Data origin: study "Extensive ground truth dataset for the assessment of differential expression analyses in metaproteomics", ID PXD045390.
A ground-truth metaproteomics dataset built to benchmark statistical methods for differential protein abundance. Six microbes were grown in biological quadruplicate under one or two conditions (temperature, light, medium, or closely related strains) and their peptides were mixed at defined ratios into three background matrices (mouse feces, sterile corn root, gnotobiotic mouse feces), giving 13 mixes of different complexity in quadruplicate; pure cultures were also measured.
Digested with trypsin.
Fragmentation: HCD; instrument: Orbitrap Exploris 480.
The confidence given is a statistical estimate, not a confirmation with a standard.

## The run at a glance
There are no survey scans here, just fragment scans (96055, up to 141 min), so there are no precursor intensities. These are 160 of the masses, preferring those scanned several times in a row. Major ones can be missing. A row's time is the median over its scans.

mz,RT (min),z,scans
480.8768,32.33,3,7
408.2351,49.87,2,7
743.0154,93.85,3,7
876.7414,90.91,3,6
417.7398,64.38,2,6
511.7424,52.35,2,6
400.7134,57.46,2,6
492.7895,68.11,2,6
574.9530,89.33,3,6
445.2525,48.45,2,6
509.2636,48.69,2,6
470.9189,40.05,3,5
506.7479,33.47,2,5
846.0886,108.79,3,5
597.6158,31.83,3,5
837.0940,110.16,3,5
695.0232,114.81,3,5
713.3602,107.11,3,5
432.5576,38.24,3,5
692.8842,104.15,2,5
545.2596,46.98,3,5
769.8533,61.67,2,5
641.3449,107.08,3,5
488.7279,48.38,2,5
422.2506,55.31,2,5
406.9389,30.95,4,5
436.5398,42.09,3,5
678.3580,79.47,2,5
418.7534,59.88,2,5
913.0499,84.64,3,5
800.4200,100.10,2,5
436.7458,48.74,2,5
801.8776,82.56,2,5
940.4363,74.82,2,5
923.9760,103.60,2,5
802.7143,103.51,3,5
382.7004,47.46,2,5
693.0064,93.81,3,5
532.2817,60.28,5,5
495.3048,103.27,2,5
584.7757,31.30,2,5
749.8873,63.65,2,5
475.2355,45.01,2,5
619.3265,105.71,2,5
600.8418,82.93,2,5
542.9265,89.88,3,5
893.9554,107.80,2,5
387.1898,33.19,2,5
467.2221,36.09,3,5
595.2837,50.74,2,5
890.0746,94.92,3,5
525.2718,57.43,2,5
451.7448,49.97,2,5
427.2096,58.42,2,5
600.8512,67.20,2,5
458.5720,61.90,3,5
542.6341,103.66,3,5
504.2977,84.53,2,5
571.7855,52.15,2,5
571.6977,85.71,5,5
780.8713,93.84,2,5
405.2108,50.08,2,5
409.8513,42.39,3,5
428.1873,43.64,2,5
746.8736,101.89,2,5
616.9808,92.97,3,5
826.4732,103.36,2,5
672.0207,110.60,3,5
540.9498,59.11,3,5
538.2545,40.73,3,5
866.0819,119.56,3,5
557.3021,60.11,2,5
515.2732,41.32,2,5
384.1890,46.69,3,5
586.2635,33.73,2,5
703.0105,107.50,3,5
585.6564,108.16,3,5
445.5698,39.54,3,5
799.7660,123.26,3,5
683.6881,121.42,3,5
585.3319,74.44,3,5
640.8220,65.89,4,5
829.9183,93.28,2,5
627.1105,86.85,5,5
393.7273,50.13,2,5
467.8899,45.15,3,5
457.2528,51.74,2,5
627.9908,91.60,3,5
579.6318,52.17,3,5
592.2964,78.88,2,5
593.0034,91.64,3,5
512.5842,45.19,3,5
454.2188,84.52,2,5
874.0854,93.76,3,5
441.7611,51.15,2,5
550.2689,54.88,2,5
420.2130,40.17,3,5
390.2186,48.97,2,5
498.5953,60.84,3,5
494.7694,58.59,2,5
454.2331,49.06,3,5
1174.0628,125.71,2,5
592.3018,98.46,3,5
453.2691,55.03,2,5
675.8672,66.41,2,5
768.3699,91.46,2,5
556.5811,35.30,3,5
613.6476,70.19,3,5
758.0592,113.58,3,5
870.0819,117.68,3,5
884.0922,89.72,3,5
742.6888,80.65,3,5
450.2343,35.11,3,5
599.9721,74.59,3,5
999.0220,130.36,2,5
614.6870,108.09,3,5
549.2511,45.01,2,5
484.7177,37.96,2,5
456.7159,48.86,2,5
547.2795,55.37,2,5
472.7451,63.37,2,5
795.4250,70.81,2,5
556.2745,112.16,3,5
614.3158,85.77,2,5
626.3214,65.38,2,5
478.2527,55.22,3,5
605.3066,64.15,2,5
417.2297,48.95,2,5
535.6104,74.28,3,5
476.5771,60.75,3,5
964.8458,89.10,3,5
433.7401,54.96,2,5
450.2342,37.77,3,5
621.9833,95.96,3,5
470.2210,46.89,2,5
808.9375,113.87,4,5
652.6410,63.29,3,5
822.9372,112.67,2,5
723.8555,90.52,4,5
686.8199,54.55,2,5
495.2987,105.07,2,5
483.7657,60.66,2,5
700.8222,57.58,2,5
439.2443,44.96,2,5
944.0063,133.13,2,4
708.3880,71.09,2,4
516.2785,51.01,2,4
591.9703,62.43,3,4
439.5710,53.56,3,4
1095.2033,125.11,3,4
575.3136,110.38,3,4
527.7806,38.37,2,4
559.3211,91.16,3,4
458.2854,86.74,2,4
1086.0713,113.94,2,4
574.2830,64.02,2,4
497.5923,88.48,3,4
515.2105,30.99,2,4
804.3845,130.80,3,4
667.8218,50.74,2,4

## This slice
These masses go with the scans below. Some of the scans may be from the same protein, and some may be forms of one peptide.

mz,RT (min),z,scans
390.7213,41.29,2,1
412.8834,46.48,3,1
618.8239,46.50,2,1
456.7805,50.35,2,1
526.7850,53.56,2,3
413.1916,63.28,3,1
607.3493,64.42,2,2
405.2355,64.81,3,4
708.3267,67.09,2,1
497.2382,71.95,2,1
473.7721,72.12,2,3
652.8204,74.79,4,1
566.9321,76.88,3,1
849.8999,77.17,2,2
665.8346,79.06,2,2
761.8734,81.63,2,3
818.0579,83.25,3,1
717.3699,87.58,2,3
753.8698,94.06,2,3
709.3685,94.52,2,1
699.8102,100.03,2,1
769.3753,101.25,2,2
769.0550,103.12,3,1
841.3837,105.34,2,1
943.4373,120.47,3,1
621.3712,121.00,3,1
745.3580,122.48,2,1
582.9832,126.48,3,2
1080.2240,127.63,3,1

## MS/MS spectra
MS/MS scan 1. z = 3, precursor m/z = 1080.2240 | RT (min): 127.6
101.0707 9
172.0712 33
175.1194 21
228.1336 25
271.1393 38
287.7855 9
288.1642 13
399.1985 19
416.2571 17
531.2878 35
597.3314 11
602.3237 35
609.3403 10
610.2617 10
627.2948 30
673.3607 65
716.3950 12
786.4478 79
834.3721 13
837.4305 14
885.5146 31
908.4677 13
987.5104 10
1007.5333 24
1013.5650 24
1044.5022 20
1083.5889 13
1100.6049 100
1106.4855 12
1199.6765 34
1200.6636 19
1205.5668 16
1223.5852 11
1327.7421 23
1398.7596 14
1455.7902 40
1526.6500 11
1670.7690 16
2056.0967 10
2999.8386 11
Peak labels: y1 175.12 | y3 416.26 | y4 531.29 | y5 602.32 | y6 673.36 | y7 786.45 | y8 885.51 | y9 1013.57 | y10 1100.60 | y11 1199.68 | y12 1327.74 | y13 1398.76 | y14 1455.79 | b2 172.07 | b3 271.14 | b4 399.20 | b6 627.29 | b8 837.43 | b9 908.47 | b10 1007.53 | b16 1670.77 | y10-NH3 1083.59 | b6-NH3 610.26 | int. VQ 228.13 | int. PMPIAV 609.34 | Imm-Q 101.07
What it could be:
1. GNVQPMPIAVTDFQGDIGAQVSQVIAADLQR: tentative
2. GNVQPMPIAVTDFQGDLGAQVSQVIAADLQR: tentative
Mass alone cannot separate the I and L versions.
Apparently also in the isolation window: VEQYC(cam)GALNAVPIEIVGEGAALAEADALAAQK (3+), giving y7 716.40 | y10 987.51 | b10 1106.49 | b11 1205.57

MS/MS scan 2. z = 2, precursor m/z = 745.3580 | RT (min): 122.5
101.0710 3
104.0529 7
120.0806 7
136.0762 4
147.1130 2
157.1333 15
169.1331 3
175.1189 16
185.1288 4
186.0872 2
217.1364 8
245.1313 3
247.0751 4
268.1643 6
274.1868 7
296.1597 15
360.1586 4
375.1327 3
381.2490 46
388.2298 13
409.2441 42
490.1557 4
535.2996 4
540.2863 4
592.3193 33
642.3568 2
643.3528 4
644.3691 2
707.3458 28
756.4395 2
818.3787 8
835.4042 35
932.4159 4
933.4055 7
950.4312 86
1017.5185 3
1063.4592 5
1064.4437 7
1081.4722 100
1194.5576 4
Peak labels: y1 175.12 | y2 274.19 | y3 388.23 | y4 535.30 | y5 592.32 | y6 707.35 | y7 835.40 | y8 950.43 | y9 1081.47 | y10 1194.56 | b3 296.16 | b4 409.24 | b5 540.29 | y7-NH3 818.38 | y8-H2O 932.42 | y8-NH3 933.41 | y9-H2O 1063.46 | y9-NH3 1064.44 | a3 268.16 | a4 381.25 | int. LA-CO 157.13 | int. LA 185.13 | int. IM-CO 217.14 | int. IM 245.13 | int. MD 247.08 | int. IMD 360.16 | int. MDQ 375.13 | int. MDQD 490.16 | Imm-Q 101.07 | Imm-M 104.05 | Imm-F 120.08
What it could be:
1. (pyro)-QLAIMDQDGFNVR: confident

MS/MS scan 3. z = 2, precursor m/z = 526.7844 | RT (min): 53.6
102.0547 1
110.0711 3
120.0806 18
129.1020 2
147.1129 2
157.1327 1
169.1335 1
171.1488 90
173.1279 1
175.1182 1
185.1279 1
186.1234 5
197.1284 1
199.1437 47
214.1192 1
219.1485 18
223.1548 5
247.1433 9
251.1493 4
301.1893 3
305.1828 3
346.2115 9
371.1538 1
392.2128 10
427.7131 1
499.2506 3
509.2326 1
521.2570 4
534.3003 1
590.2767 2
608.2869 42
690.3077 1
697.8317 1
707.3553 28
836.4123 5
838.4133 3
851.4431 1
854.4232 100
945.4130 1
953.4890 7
Peak labels: y1 147.11 | y3 305.18 | y4 392.21 | y5 521.26 | y6 608.29 | y7 707.36 | y8 854.42 | y8(2+) 427.71 | y9 953.49 | b2 199.14 | b3 346.21 | y1-H2O 129.10 | y6-H2O 590.28 | y8-H2O 836.41 | a2 171.15 | int. VF-CO 219.15 | int. VF 247.14 | Imm-E 102.05 | Imm-F 120.08
What it could be:
1. VVFVSESGTK: confident

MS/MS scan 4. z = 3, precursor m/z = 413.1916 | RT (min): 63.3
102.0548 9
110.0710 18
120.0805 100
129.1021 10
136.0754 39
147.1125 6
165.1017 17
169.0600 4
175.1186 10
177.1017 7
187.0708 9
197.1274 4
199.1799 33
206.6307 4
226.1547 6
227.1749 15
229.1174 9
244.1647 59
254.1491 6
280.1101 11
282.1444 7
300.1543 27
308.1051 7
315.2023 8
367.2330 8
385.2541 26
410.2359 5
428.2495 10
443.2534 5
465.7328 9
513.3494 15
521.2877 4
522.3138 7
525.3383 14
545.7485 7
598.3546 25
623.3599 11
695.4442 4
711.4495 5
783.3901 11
Peak labels: y1 175.12 | y3 385.25 | y4 522.31 | y5 623.36 | y6 783.39 | y7(2+) 465.73 | y8(2+) 545.75 | b2 308.11 | a2 280.11 | Imm-H 110.07 | Imm-F 120.08
What it could be:
1. FC(cam)FC(cam)THPLR: confident
Apparently also in the isolation window: EGLLPAPK (2+), giving y1 147.11 | b2 187.07 | y2 244.16 | b3 300.15 | y3 315.20 | y5 525.34 | y7 695.44

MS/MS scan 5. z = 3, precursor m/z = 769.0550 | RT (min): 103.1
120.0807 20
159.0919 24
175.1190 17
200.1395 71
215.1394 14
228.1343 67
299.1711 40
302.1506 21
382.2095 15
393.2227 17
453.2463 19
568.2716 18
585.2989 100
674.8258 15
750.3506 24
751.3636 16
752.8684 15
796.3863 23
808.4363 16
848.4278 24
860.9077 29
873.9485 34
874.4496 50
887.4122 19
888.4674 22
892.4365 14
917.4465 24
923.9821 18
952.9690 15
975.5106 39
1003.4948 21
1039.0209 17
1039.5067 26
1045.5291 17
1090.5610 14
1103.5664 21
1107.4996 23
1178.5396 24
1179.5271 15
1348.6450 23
Peak labels: y1 175.12 | y3 393.22 | y8 750.35 | y9 887.41 | y11 1107.50 | y12 1178.54 | y14 1348.65 | y14(2+) 674.83 | y16(2+) 752.87 | y17(2+) 796.39 | y18(2+) 860.91 | y19(2+) 917.45 | y20(2+) 952.97 | y21(2+) 1003.49 | y22(2+) 1039.02 | b2 228.13 | b3 299.17 | b4-H2O 382.21 | b5-H2O 453.25 | a2 200.14 | Imm-F 120.08
What it could be:
1. NLATAIESGVGIAGYHGGAGDAFR via the M+1 peak: confident

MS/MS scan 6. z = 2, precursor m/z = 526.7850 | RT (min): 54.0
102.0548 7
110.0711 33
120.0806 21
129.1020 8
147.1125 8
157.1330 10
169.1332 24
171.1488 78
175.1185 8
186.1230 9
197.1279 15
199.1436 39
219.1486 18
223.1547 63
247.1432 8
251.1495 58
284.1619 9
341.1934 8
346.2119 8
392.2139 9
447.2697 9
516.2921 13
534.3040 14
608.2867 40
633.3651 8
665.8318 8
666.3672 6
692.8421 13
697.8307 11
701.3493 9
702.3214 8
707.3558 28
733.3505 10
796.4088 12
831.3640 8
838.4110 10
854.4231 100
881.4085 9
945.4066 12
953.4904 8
The same precursor as scan 3 and at about the same time. Recurring here: that scan's b2, b3, y1, y4, y6, y7, y8 and y9.
Peak labels: y1 147.11 | y4 392.21 | y6 608.29 | y7 707.36 | y8 854.42 | y9 953.49 | b2 199.14 | b3 346.21 | y1-H2O 129.10 | a2 171.15 | int. VF-CO 219.15 | int. VF 247.14 | Imm-E 102.05 | Imm-F 120.08
What it could be:
1. VVFVSESGTK: confident
Apparently also in the isolation window: HIPVSVNEDM(ox)VGHK (3+), giving b2 251.15 | y3 341.19 | b4 447.27 | b5 534.30 | y6 702.32 | y7 831.36 | y8 945.41

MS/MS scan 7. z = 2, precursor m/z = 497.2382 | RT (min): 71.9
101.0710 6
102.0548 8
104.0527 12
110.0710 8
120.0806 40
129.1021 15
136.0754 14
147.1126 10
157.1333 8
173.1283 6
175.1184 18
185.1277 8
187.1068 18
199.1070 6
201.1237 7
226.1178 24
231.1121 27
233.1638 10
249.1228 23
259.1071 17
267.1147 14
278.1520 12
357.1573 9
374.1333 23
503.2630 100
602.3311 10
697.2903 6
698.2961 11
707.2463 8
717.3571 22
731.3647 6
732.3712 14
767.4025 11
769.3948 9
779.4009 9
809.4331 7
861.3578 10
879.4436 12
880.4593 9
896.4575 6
Peak labels: y1 147.11 | y2 278.15 | y4 503.26 | y5 602.33 | y6 717.36 | y1-H2O 129.10 | b2-H2O 259.11 | b3-H2O 374.13 | a1 102.05 | a2 249.12 | int. PQ 226.12 | int. PQM 357.16 | Imm-Q 101.07 | Imm-M 104.05 | Imm-F 120.08
What it could be:
1. EFDVPQMK: confident

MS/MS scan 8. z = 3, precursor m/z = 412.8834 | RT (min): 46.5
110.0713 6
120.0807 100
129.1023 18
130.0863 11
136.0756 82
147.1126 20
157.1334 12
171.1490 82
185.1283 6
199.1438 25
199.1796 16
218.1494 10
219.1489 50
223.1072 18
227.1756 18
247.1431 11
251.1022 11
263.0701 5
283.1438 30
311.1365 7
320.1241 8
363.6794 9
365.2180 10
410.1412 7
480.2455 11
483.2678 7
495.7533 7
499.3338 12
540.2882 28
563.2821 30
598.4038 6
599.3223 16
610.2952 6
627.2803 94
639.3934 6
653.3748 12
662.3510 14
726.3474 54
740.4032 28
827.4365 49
Peak labels: y1 147.11 | y2 218.15 | y4 483.27 | y5 540.29 | y6 653.37 | y7 740.40 | y8 827.44 | y9(2+) 495.75 | b2 247.14 | y1-H2O 129.10 | y1-NH3 130.09 | a2 219.15 | int. YS-CO 223.11 | int. YS 251.10 | int. FY-CO 283.14 | int. FY 311.14 | Imm-H 110.07 | Imm-F 120.08 | Imm-Y 136.08
What it could be:
1. VFYSSLGHQAK: confident
Apparently also in the isolation window: VVM(ox)DFAK (2+), giving b2 199.14 | y3 365.22 | y4 480.25 | y5 627.28 | y6 726.35

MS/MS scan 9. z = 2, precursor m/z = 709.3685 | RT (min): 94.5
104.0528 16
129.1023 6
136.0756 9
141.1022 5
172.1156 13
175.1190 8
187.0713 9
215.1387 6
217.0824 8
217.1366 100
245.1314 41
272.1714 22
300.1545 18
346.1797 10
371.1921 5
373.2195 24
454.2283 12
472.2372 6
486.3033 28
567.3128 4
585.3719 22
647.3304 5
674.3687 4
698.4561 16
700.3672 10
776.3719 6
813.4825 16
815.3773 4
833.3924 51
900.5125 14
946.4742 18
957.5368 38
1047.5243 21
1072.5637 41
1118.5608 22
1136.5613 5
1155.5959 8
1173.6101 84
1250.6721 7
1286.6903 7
Peak labels: y1 175.12 | y2 272.17 | y3 373.22 | y4 486.30 | y5 585.37 | y6 698.46 | y7 813.48 | y8 900.51 | y9 957.54 | y10 1072.56 | y11 1173.61 | y12 1286.69 | b2 245.13 | b3 346.18 | y11-H2O 1155.60 | a2 217.14 | precursor-H2O(2+) 700.37 | int. LT 215.14 | int. TD 217.08 | Imm-M 104.05
What it could be:
1. MLTDGSDLVLTPR: confident
Apparently also in the isolation window: DAIATIGENMNLR (2+), giving b2 187.07 | b3 300.15 | b4 371.19 | b5 472.24 | y5 647.33 | y6 776.37 | y7 833.39 | y8 946.47 | y9 1047.52 | y10 1118.56

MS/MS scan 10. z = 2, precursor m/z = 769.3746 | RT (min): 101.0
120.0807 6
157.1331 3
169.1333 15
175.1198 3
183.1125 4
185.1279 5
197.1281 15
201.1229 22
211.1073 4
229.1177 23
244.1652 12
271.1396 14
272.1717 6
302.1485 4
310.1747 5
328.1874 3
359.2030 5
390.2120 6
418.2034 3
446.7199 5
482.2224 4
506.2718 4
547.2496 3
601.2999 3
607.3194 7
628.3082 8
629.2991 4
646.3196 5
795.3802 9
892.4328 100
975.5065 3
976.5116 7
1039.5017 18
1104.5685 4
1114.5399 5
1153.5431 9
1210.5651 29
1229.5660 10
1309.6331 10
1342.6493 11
Peak labels: y1 175.12 | y2 272.17 | y3 359.20 | y4 506.27 | y5 607.32 | y7 795.38 | y8 892.43 | y8(2+) 446.72 | y9 1039.50 | y10 1153.54 | y11 1210.57 | y12 1309.63 | b2 229.12 | b3 328.19 | b6 646.32 | b2-H2O 211.11 | b3-H2O 310.17 | b5-NH3 482.22 | b6-H2O 628.31 | a2 201.12 | int. VGN 271.14 | int. FPG 302.15 | Imm-F 120.08
What it could be:
1. EVVGNFPGMTFSPR: confident

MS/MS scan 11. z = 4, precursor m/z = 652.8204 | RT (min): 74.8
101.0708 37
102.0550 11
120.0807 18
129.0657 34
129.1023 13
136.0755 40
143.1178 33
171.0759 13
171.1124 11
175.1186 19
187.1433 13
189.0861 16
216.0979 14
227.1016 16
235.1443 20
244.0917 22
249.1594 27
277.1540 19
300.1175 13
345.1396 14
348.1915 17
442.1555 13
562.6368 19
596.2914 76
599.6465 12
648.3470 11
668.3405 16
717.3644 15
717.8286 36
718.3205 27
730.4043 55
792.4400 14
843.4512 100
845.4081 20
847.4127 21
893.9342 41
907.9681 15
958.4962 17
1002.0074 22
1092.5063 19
Peak labels: y1 175.12 | y13(2+) 730.40 | y15(2+) 843.45 | y15(3+) 562.64 | y16(2+) 907.97 | y17(2+) 958.50 | y18(2+) 1002.01 | y18(3+) 668.34 | y19(3+) 717.36 | b2 129.07 | b3 244.09 | b4 345.14 | b5-NH3 442.16 | a2 101.07 | a3 216.10 | int. ST-H2O 171.08 | int. ST 189.09 | int. EP 227.10 | int. IAY 348.19 | Imm-E 102.06 | Imm-F 120.08 | Imm-Y 136.08
What it could be:
1. GADTNFSTEPEPAKADIAYDAIRR: fairly confident

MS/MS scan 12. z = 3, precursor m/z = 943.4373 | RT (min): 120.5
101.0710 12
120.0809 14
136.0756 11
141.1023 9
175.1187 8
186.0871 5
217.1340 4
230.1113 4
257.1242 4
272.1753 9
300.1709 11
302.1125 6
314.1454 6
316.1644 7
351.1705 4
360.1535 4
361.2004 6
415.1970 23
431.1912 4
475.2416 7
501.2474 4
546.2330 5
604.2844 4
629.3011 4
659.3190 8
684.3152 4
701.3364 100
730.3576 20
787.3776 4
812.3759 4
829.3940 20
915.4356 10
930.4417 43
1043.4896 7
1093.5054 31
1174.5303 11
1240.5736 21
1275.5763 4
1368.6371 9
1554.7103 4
Peak labels: y1 175.12 | y2 361.20 | y3 475.24 | y4 604.28 | y5 701.34 | y5(2+) 351.17 | y6 829.39 | y7 930.44 | y8 1093.51 | y9 1240.57 | y10 1368.64 | b2 300.17 | b3 415.20 | b5 659.32 | b6 730.36 | b7 787.38 | b8 915.44 | b9 1043.49 | b10 1174.53 | b11 1275.58 | y5-NH3 684.32 | y6-NH3 812.38 | a2 272.18 | int. GQ 186.09 | int. TQ 230.11 | int. QQ 257.12 | int. WD 302.11 | int. GQQ 314.15 | int. PFA 316.16 | int. DPF 360.15 | int. DPFA 431.19 | int. PFAGQ 501.25 | int. WDPF 546.23 | int. PFAGQQ 629.30 | Imm-Q 101.07 | Imm-F 120.08 | Imm-Y 136.08
What it could be:
1. LWDPFAGQQMTGQQFYTQPENWR: confident

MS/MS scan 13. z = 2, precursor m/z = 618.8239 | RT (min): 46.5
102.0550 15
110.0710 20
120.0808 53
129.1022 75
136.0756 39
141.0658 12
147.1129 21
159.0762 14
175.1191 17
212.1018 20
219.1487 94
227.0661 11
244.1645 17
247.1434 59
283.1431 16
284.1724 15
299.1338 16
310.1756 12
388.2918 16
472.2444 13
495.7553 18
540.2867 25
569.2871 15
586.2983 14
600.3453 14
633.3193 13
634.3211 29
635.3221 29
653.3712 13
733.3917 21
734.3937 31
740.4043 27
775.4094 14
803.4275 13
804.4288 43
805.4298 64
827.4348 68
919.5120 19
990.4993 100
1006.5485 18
The same neutral mass as scan 8, at another charge and at about the same time. Recurring here: scan 8's b2, y1, y5, y6, y7, y8 and y9(2+).
Peak labels: y1 147.11 | y5 540.29 | y6 653.37 | y7 740.40 | y8 827.43 | y9 990.50 | y9(2+) 495.76 | y10(2+) 569.29 | b2 247.14 | y1-H2O 129.10 | a2 219.15 | Imm-H 110.07 | Imm-F 120.08 | Imm-Y 136.08
What it could be:
1. VFYSSLGHQAK: confident

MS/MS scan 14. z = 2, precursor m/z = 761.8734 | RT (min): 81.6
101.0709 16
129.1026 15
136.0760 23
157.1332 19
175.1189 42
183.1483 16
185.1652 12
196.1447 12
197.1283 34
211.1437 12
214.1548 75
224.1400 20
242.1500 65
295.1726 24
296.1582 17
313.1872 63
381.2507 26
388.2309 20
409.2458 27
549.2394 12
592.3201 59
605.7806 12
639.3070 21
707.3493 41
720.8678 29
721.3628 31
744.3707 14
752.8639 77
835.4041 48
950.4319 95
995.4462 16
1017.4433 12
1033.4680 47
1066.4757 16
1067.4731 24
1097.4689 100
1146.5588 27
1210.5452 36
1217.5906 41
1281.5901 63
Relative to scan 2, this peptide measures about 33.03 Da heavier. The peaks in common include that scan's y1, y3, y5, y6, y7 and y8.
Peak labels: y1 175.12 | y3 388.23 | y5 592.32 | y6 707.35 | y7 835.40 | y8 950.43 | y9 1097.47 | y9(2+) 549.24 | y10 1210.55 | y10(2+) 605.78 | y11 1281.59 | b2 242.15 | b3 313.19 | y9-CH4SO 1033.47 | y10-CH4SO 1146.56 | y11-CH4SO 1217.59 | b2-H2O 224.14 | b3-NH3 296.16 | b4-NH3 409.25 | a1 101.07 | a2 214.15 | precursor-H2O(2+) 752.86
What it could be:
1. QLAIM(ox)DQDGFNVR: confident

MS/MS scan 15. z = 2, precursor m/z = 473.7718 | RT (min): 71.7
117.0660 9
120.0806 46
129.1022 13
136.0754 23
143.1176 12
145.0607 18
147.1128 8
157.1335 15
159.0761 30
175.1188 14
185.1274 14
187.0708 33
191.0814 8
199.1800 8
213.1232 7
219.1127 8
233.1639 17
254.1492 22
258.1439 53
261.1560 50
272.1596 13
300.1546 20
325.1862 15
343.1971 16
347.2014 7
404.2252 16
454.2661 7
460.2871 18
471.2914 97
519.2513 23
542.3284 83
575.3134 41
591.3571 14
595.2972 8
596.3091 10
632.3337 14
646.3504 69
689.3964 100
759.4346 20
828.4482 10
Peak labels: y1 147.11 | y2 261.16 | y4 471.29 | y5 542.33 | y6 689.40 | b2 145.06 | b3 258.14 | y1-H2O 129.10 | y4-NH3 454.27 | a2 117.07 | int. FA 219.11 | int. PIN 325.19 | Imm-F 120.08
What it could be:
1. SGLFAPINK: confident
Apparently also in the isolation window: LLQHVPVLDTGAR (3+), giving y1 175.12 | y4 404.23 | y5 519.25 | b5 591.36 | y6 632.33

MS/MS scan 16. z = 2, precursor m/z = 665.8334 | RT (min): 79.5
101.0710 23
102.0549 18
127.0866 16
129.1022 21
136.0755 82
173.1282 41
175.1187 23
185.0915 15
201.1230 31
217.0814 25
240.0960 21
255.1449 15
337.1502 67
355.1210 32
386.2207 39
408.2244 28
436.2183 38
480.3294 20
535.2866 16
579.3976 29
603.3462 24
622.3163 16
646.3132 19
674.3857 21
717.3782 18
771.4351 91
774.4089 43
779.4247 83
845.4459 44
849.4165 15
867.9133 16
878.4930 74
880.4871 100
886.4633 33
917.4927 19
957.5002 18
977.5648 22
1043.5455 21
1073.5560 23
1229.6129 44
Peak labels: y1 175.12 | y7 774.41 | y8 845.45 | y10 1073.56 | b2-H2O 240.10 | b3-H2O 355.12 | a1 102.05 | Imm-Q 101.07
What it could be:
1. EQDLASNLDLGR: fairly confident

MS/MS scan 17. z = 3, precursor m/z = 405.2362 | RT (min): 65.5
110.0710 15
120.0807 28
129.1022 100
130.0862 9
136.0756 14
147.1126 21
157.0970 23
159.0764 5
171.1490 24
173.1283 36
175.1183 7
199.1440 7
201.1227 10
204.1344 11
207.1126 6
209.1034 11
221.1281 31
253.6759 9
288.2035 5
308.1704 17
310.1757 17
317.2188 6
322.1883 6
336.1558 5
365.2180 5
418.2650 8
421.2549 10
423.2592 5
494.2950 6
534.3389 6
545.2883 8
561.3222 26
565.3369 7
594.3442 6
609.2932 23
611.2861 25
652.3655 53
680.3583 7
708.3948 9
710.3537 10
Peak labels: y1 147.11 | y2 310.18 | y3 423.26 | y4 494.30 | y6 680.36 | b3 308.17 | b4 421.25 | b5 534.34 | y1-H2O 129.10 | y1-NH3 130.09 | Imm-H 110.07 | Imm-Y 136.08
What it could be:
1. VAHIIADAIYK: confident

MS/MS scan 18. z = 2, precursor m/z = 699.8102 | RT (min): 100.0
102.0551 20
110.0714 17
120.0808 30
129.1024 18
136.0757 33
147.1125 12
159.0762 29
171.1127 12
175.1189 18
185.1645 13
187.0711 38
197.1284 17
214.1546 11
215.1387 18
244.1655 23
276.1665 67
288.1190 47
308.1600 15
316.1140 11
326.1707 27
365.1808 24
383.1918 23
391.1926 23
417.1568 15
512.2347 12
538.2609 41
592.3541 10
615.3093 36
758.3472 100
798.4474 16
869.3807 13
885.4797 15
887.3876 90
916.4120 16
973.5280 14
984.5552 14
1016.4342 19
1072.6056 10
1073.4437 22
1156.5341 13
Peak labels: y1 175.12 | y2 276.17 | y3 391.19 | y4 538.26 | y6 758.35 | y7 887.39 | y8 1016.43 | y9 1073.44 | b3 326.17 | b4 383.19 | b5 512.23 | y7-H2O 869.38 | b3-H2O 308.16 | b4-H2O 365.18 | a2 197.13 | int. TG 159.08 | int. GE 187.07 | int. IT 215.14 | int. TGE 288.12 | int. GEE 316.11 | Imm-E 102.06 | Imm-F 120.08 | Imm-Y 136.08
What it could be:
1. (pyro)-QITGEEGYFDTR: confident

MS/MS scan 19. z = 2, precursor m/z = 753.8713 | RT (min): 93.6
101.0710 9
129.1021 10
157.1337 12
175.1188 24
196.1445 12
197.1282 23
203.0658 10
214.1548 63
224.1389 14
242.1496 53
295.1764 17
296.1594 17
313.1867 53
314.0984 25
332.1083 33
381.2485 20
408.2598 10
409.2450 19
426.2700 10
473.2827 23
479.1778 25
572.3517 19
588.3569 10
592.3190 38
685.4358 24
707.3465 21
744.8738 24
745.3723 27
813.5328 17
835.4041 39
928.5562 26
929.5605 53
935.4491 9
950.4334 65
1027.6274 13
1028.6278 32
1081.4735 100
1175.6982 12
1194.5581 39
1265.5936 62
Relative to scan 14, this peptide measures about 16.00 Da lighter. Recurring here: that scan's b2, b3, y1, y5, y6, y7 and y8. Shifted by that mass: that scan's y9 to 1081.47, y10 to 1194.56, y11 to 1265.59.
Peak labels: y1 175.12 | y5 592.32 | y6 707.35 | y7 835.40 | y8 950.43 | y9 1081.47 | y10 1194.56 | y11 1265.59 | b2 242.15 | b3 313.19 | b4 426.27 | b2-H2O 224.14 | b3-H2O 295.18 | b3-NH3 296.16 | b4-H2O 408.26 | b4-NH3 409.25 | a1 101.07 | a2 214.15
What it could be:
1. QLAIMDQDGFNVR: confident
Apparently also in the isolation window: DSEFVDKLVAINR (2+), giving b2 203.07 | b3 332.11 | y4 473.28 | b4 479.18 | y5 572.35 | y6 685.44 | y7 813.53 | y8 928.56 | y9 1027.63

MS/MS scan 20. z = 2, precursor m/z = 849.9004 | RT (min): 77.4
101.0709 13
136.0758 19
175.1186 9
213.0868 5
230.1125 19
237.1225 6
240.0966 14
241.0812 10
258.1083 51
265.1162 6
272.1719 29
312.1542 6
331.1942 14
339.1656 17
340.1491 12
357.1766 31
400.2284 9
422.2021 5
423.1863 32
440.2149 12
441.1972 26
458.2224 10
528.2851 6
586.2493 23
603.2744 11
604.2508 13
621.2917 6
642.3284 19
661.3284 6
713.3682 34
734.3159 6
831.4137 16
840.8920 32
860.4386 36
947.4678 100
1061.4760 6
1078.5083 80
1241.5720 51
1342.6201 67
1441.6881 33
Peak labels: y1 175.12 | y2 272.17 | y3 400.23 | y4 528.29 | y5 642.33 | y6 713.37 | y7 860.44 | y8 947.47 | y9 1078.51 | y10 1241.57 | y11 1342.62 | y12 1441.69 | b2 258.11 | b3 357.18 | b4 458.22 | b5 621.29 | y9-NH3 1061.48 | b2-H2O 240.10 | b2-NH3 241.08 | b3-H2O 339.17 | b3-NH3 340.15 | b4-H2O 440.21 | b4-NH3 441.20 | b5-H2O 603.27 | b6-H2O 734.32 | a1 101.07 | a2 230.11 | precursor-H2O(2+) 840.89 | int. TY-CO 237.12 | int. TY 265.12 | Imm-Y 136.08
What it could be:
1. QEVTYMSFANQQPR: confident

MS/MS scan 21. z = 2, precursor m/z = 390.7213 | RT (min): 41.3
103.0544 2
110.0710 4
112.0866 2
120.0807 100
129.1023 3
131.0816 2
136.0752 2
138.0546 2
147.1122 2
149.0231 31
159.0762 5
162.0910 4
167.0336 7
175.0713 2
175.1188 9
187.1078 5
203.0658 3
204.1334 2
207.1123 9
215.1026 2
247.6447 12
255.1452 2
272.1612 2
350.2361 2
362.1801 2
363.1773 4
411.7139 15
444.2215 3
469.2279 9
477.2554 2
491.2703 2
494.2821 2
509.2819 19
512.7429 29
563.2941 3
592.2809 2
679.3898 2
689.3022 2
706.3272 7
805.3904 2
Peak labels: y1 147.11 | y5 509.28 | y5(2+) 255.15 | y7 679.39 | b2 159.08 | b3 272.16 | b6 563.29 | y1-H2O 129.10 | a2 131.08 | Imm-H 110.07
What it could be:
1. TGLPGHAK: leaning

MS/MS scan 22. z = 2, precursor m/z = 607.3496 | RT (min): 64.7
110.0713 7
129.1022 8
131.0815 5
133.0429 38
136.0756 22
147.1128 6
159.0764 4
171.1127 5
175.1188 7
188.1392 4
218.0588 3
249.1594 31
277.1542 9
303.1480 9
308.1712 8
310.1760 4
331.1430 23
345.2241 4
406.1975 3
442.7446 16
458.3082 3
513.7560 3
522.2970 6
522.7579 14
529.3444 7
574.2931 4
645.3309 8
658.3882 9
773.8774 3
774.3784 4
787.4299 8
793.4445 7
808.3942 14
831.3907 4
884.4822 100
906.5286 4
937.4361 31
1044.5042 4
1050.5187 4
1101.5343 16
Same neutral mass as scan 17, in a different charge state. Shared peaks include scan 17's b3, y1 and y2.
Peak labels: y1 147.11 | y2 310.18 | y7 793.44 | y8 906.53 | y9(2+) 522.30 | b2 171.11 | b3 308.17 | y1-H2O 129.10 | Imm-H 110.07 | Imm-Y 136.08
What it could be:
1. VAHIIADAIYK: fairly confident
Apparently also in the isolation window: IGC(cam)PEEAALVR (2+), giving y1 175.12 | b3 331.14 | y4 458.31 | y5 529.34 | y6 658.39 | y7 787.43 | y8 884.48 | y10 1101.53

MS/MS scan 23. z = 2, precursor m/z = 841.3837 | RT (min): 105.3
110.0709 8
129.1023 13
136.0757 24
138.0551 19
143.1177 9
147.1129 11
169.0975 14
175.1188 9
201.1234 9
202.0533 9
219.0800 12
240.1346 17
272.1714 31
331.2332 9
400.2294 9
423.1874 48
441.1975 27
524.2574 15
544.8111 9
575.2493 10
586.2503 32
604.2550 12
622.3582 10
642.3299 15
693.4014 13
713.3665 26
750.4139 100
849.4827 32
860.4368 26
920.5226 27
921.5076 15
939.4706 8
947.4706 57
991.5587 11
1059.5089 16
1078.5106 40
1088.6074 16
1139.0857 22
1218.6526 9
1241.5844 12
Against scan 20, the neutral mass is about 17.03 Da lighter. Recurring here: scan 20's y2, y3, y5, y6, y7, y8, y9 and y10. Shifted by that mass: scan 20's b4 to 441.20, b5 to 604.26.
Peak labels: y1 175.12 | y2 272.17 | y3 400.23 | y5 642.33 | y6 713.37 | y7 860.44 | y8 947.47 | y9 1078.51 | y10 1241.58 | b4 441.20 | b5 604.26 | b4-H2O 423.19 | b5-H2O 586.25 | int. VT 201.12 | Imm-Y 136.08
What it could be:
1. (pyro)-QEVTYMSFANQQPR: confident
Apparently also in the isolation window: AM(ox)ENLLQKDPSINVIHTINEPAAVGAYQALK (4+), giving y1 147.11 | b2 219.08 | y3 331.23 | b5 575.25 | y5 622.36 | y7 750.41 | y8 849.48 | y9 920.52 | y10 991.56 | b9 1059.51 | y11 1088.61

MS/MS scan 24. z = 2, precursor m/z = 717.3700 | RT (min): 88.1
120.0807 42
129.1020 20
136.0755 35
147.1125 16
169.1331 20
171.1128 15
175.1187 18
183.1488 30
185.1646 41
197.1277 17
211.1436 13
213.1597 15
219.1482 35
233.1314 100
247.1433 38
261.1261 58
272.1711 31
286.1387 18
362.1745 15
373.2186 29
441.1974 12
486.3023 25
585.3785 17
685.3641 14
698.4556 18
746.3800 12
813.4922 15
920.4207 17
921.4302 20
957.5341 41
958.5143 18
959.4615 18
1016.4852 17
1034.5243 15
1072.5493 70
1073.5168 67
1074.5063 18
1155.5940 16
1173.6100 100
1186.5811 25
Against scan 9, the neutral mass is about 16.00 Da heavier. Shared peaks include scan 9's y1, y2, y3, y4, y6, y9 and y11. Shifted by that mass: that scan's b3 to 362.17.
Peak labels: y1 175.12 | y2 272.17 | y3 373.22 | y4 486.30 | y6 698.46 | y9 957.53 | y11 1173.61 | b2 261.13 | b3 362.17 | y11-H2O 1155.59 | b2-CH4SO 197.13 | a2 233.13 | precursor-CH4SO(2+) 685.36 | int. LV-CO 185.16 | int. LV 213.16
What it could be:
1. M(ox)LTDGSDLVLTPR: confident

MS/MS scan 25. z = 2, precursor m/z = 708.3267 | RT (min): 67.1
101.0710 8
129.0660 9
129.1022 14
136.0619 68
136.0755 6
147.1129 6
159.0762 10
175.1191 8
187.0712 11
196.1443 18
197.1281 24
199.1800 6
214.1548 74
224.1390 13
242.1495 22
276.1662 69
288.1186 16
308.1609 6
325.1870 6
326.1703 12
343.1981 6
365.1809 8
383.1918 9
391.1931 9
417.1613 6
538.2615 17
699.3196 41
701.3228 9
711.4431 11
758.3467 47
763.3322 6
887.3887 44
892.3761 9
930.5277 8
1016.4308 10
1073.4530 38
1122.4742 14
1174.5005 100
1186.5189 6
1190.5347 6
Against scan 18, the neutral mass is about 17.03 Da heavier. Recurring here: that scan's y1, y2, y3, y4, y6, y7, y8 and y9. Moved by the same mass: that scan's b3 to 343.20.
Peak labels: y1 175.12 | y2 276.17 | y3 391.19 | y4 538.26 | y5 701.32 | y6 758.35 | y7 887.39 | y8 1016.43 | y9 1073.45 | y10 1174.50 | b2 242.15 | b3 343.20 | b2-H2O 224.14 | b3-H2O 325.19 | b3-NH3 326.17 | b4-NH3 383.19 | b10-H2O 1122.47 | a1 101.07 | a2 214.15 | precursor-H2O(2+) 699.32 | int. TG 159.08 | int. GE 187.07 | int. TGE 288.12 | int. TGEE 417.16 | Imm-Y 136.08
What it could be:
1. QITGEEGYFDTR: confident

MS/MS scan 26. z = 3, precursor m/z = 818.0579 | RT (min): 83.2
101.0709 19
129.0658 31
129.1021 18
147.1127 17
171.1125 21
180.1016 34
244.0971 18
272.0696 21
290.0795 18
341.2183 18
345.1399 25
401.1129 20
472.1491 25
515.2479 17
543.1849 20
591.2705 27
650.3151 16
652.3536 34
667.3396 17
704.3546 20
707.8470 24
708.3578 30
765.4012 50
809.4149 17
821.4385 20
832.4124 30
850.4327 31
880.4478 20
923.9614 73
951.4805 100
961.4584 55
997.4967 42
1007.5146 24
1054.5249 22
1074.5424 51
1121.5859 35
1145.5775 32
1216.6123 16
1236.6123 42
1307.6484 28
Relative to scan 11, this peptide measures about 156.10 Da lighter. The peaks in common include that scan's b2 and b4. Shifted by that mass, divided by the ion's charge: scan 11's y13(2+) to 652.35 (y12(2+) here), y15(2+) to 765.40 (y14(2+) here), y17(2+) to 880.45 (y16(2+) here), y18(2+) to 923.96 (y17(2+) here).
Peak labels: y9 1007.51 | y12(2+) 652.35 | y14(2+) 765.40 | y16(2+) 880.45 | y17(2+) 923.96 | y18(2+) 997.50 | y19(2+) 1054.52 | b2 129.07 | b4 345.14 | a2 101.07
What it could be:
1. GADTNFSTEPEPAKADIAYDAIR: confident
Apparently also in the isolation window: VAGTADGITSLQM(ox)DIK (2+), giving y1 147.11 | b2 171.11 | b6 515.25 | y5 650.32 | y7 850.43 | y8 951.48 | y10 1121.59 | y11 1236.61 | y12 1307.65

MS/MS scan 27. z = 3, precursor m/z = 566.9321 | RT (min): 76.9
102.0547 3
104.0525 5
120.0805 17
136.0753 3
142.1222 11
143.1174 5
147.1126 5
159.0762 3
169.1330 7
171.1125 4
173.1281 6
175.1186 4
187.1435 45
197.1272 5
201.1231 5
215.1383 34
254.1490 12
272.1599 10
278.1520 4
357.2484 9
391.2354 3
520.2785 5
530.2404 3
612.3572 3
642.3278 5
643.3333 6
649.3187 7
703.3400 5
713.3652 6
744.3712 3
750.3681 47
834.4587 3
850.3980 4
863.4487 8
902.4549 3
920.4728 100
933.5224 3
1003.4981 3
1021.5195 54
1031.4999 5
The same neutral mass as scan 20, at another charge. The peaks in common include that scan's y1, y5 and y6.
Peak labels: y1 175.12 | y5 642.33 | y6 713.37 | Imm-E 102.05 | Imm-M 104.05 | Imm-F 120.08 | Imm-Y 136.08
What it could be:
1. QEVTYMSFANQQPR: tentative
Apparently also in the isolation window: ITGITEEIMK (2+), giving y1 147.11 | b2 215.14 | b3 272.16 | y2 278.15 | y3 391.24 | y4 520.28 | y5 649.32 | y6 750.37 | y7 863.45 | y8 920.47 | y9 1021.52

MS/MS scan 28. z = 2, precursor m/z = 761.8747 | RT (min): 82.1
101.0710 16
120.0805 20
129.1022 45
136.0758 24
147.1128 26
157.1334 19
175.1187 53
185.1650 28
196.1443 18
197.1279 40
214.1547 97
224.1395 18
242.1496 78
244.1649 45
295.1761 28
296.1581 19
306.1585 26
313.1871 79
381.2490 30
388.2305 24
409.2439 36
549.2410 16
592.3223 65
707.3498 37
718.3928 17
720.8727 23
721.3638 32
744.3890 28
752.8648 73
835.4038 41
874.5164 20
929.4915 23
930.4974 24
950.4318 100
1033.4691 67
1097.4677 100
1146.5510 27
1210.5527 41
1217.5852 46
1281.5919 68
The same precursor as scan 14 and at about the same time. Shared peaks include scan 14's y5, y6, y7, y8, y9, y9(2+), y10 and y11.
Peak labels: y1 175.12 | y3 388.23 | y5 592.32 | y6 707.35 | y7 835.40 | y8 950.43 | y9 1097.47 | y9(2+) 549.24 | y10 1210.55 | y11 1281.59 | b2 242.15 | b3 313.19 | y9-CH4SO 1033.47 | y10-CH4SO 1146.55 | y11-CH4SO 1217.59 | b2-H2O 224.14 | b3-H2O 295.18 | b3-NH3 296.16 | b4-NH3 409.24 | a1 101.07 | a2 214.15 | precursor-H2O(2+) 752.86 | Imm-F 120.08
What it could be:
1. QLAIM(ox)DQDGFNVR: fairly confident

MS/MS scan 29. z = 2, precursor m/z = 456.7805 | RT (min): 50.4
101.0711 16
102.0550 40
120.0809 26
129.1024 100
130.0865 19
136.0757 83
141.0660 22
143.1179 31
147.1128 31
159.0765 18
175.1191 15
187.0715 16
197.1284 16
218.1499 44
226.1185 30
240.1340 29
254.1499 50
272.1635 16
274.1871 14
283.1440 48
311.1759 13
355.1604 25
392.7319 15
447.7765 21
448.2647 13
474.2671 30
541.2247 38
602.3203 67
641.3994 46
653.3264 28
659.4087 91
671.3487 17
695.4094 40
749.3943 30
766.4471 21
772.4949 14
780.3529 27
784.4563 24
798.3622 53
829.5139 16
Peak labels: y1 147.11 | y2 218.15 | b7 695.41 | b8 766.45 | y1-H2O 129.10 | y1-NH3 130.09 | b2-H2O 197.13 | precursor-H2O(2+) 447.78 | precursor-NH3(2+) 448.26 | Imm-Q 101.07
What it could be:
1. TIQVVPGAK: doubtful
2. TQLLPAAAK: doubtful
More than one peptide fits the precursor and some of the fragments.

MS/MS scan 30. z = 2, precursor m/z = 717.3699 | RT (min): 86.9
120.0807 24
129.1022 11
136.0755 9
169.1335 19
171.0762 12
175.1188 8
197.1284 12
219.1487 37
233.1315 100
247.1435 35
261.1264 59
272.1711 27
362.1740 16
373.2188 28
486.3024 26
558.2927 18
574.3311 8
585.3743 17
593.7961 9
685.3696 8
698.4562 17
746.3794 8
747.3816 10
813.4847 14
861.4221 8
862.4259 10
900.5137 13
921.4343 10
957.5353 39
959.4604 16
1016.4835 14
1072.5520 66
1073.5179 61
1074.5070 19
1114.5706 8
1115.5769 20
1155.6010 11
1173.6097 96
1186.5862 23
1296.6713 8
The same precursor as scan 24. Shared peaks include scan 24's b3, y1, y2, y3, y4, y6, y9 and y11.
Peak labels: y1 175.12 | y2 272.17 | y3 373.22 | y4 486.30 | y5 585.37 | y6 698.46 | y7 813.48 | y8 900.51 | y9 957.54 | y10 1072.55 | y11 1173.61 | b2 261.13 | b3 362.17 | y11-H2O 1155.60 | b2-CH4SO 197.13 | a2 233.13 | precursor-CH4SO(2+) 685.37
What it could be:
1. M(ox)LTDGSDLVLTPR: confident

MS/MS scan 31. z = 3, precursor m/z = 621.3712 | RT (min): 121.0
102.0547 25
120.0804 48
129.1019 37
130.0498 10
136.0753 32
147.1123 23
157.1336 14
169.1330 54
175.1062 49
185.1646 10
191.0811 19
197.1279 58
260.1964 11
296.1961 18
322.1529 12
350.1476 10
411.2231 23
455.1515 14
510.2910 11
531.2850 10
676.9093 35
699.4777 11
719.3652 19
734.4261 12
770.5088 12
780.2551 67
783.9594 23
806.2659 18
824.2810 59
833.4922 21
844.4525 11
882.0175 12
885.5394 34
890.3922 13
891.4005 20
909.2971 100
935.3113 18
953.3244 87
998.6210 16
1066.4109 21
Peak labels: y1 147.11 | y2 260.20 | y7 699.48 | y8 770.51 | y9 885.54 | y10 998.62 | y13(2+) 676.91 | y14(2+) 734.43 | y15(2+) 783.96 | y16(2+) 833.49 | y17(2+) 882.02 | b2 197.13 | b3 296.20 | b5 510.29 | y1-H2O 129.10 | a2 169.13 | int. PVVD 411.22 | Imm-E 102.05
What it could be:
1. VPVVDPEKIDAALIAALK: confident

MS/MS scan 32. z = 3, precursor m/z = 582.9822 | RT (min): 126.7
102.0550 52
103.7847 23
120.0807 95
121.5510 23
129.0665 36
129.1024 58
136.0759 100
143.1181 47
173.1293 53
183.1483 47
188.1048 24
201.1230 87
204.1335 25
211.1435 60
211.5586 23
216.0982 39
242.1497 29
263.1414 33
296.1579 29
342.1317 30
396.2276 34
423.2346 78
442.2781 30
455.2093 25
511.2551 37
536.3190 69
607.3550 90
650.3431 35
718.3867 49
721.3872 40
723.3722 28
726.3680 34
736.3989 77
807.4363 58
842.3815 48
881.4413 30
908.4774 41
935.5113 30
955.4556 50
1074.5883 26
Peak labels: y3 423.23 | y4 536.32 | y5 607.36 | y6 736.40 | y7 807.44 | y8 908.48 | b2 201.12 | b7 726.37 | y6-H2O 718.39 | y10-H2O 1074.59 | a2 173.13 | int. PDE 342.13 | Imm-E 102.06 | Imm-F 120.08
What it could be:
1. LSPDELALTAEAIFTR: confident

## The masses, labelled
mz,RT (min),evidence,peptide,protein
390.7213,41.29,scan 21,TGLPGHAK (uncertain),"GntR family transcriptional regulator (Q1M7U1), if the peptide is right"
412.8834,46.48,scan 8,VFYSSLGHQAK,ThuA-like domain-containing protein (Q1MGV6)
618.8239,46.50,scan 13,VFYSSLGHQAK,ThuA-like domain-containing protein (Q1MGV6)
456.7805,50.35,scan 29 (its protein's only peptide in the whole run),TIQVVPGAK (only a guess),"Nucleolar GTP-binding protein 1 (A0A2K3DBT0), if the peptide is right (rests on one peptide)"
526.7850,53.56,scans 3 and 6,VVFVSESGTK,tolB
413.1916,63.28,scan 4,FC(cam)FC(cam)THPLR,GntR family transcriptional regulator (Q1M7U1)
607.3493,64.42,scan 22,VAHIIADAIYK,tolB
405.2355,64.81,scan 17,VAHIIADAIYK,tolB
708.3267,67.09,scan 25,QITGEEGYFDTR,tolB
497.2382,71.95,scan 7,EFDVPQMK,ThuA-like domain-containing protein (Q1MGV6)
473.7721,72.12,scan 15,SGLFAPINK,tolB
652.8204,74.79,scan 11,GADTNFSTEPEPAKADIAYDAIRR,GntR family transcriptional regulator (Q1M7U1)
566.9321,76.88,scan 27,QEVTYMSFANQQPR (uncertain),"tolB, if the peptide is right"
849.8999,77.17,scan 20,QEVTYMSFANQQPR,tolB
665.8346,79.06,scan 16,EQDLASNLDLGR,GntR family transcriptional regulator (Q1M7U1)
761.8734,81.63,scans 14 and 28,QLAIM(ox)DQDGFNVR,tolB
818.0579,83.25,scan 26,GADTNFSTEPEPAKADIAYDAIR,GntR family transcriptional regulator (Q1M7U1)
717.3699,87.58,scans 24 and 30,M(ox)LTDGSDLVLTPR,tolB
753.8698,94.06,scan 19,QLAIMDQDGFNVR,tolB
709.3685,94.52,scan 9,MLTDGSDLVLTPR,tolB
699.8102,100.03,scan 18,(pyro)-QITGEEGYFDTR,tolB
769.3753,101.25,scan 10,EVVGNFPGMTFSPR,tolB
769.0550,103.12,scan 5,NLATAIESGVGIAGYHGGAGDAFR via the M+1 peak,ThuA-like domain-containing protein (Q1MGV6)
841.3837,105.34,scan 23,(pyro)-QEVTYMSFANQQPR,tolB
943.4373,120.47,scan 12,LWDPFAGQQMTGQQFYTQPENWR,tolB
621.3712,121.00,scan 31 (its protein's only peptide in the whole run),VPVVDPEKIDAALIAALK,"L-lysine 2,3-aminomutase (Q1MAF7) (rests on one peptide)"
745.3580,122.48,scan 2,(pyro)-QLAIMDQDGFNVR,tolB
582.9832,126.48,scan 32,LSPDELALTAEAIFTR,GntR family transcriptional regulator (Q1M7U1)
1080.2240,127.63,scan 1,GNVQPMPIAVTDFQGDIGAQVSQVIAADLQR (I or L uncertain),tolB

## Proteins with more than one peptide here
- Scans 1, 2, 3, 6, 9, 10, 12, 14, 15, 17, 18, 19, 20, 22, 23, 24, 25, 28 and 30: 10 peptides of Tol-Pal system protein TolB (tolB, Q1MC72, Rhizobium johnstonii). These scans cover residues 37-76, 122-144, 146-178, 184-209, 215-228 and 240-253 of its 435 residues. Scan 27 may belong here too.
- Scans 4, 11, 16, 26 and 32: 5 peptides of GntR family transcriptional regulator (pRL100212, Q1M7U1, Rhizobium johnstonii). These scans cover residues 12-35, 50-61, 127-142 and 159-167 of its 237 residues. Scan 21 may belong here too.
- Scans 5, 7, 8 and 13: 3 peptides of ThuA-like domain-containing protein (RL2322, Q1MGV6, Rhizobium johnstonii). These scans cover residues 70-93 and 183-201 of its 213 residues.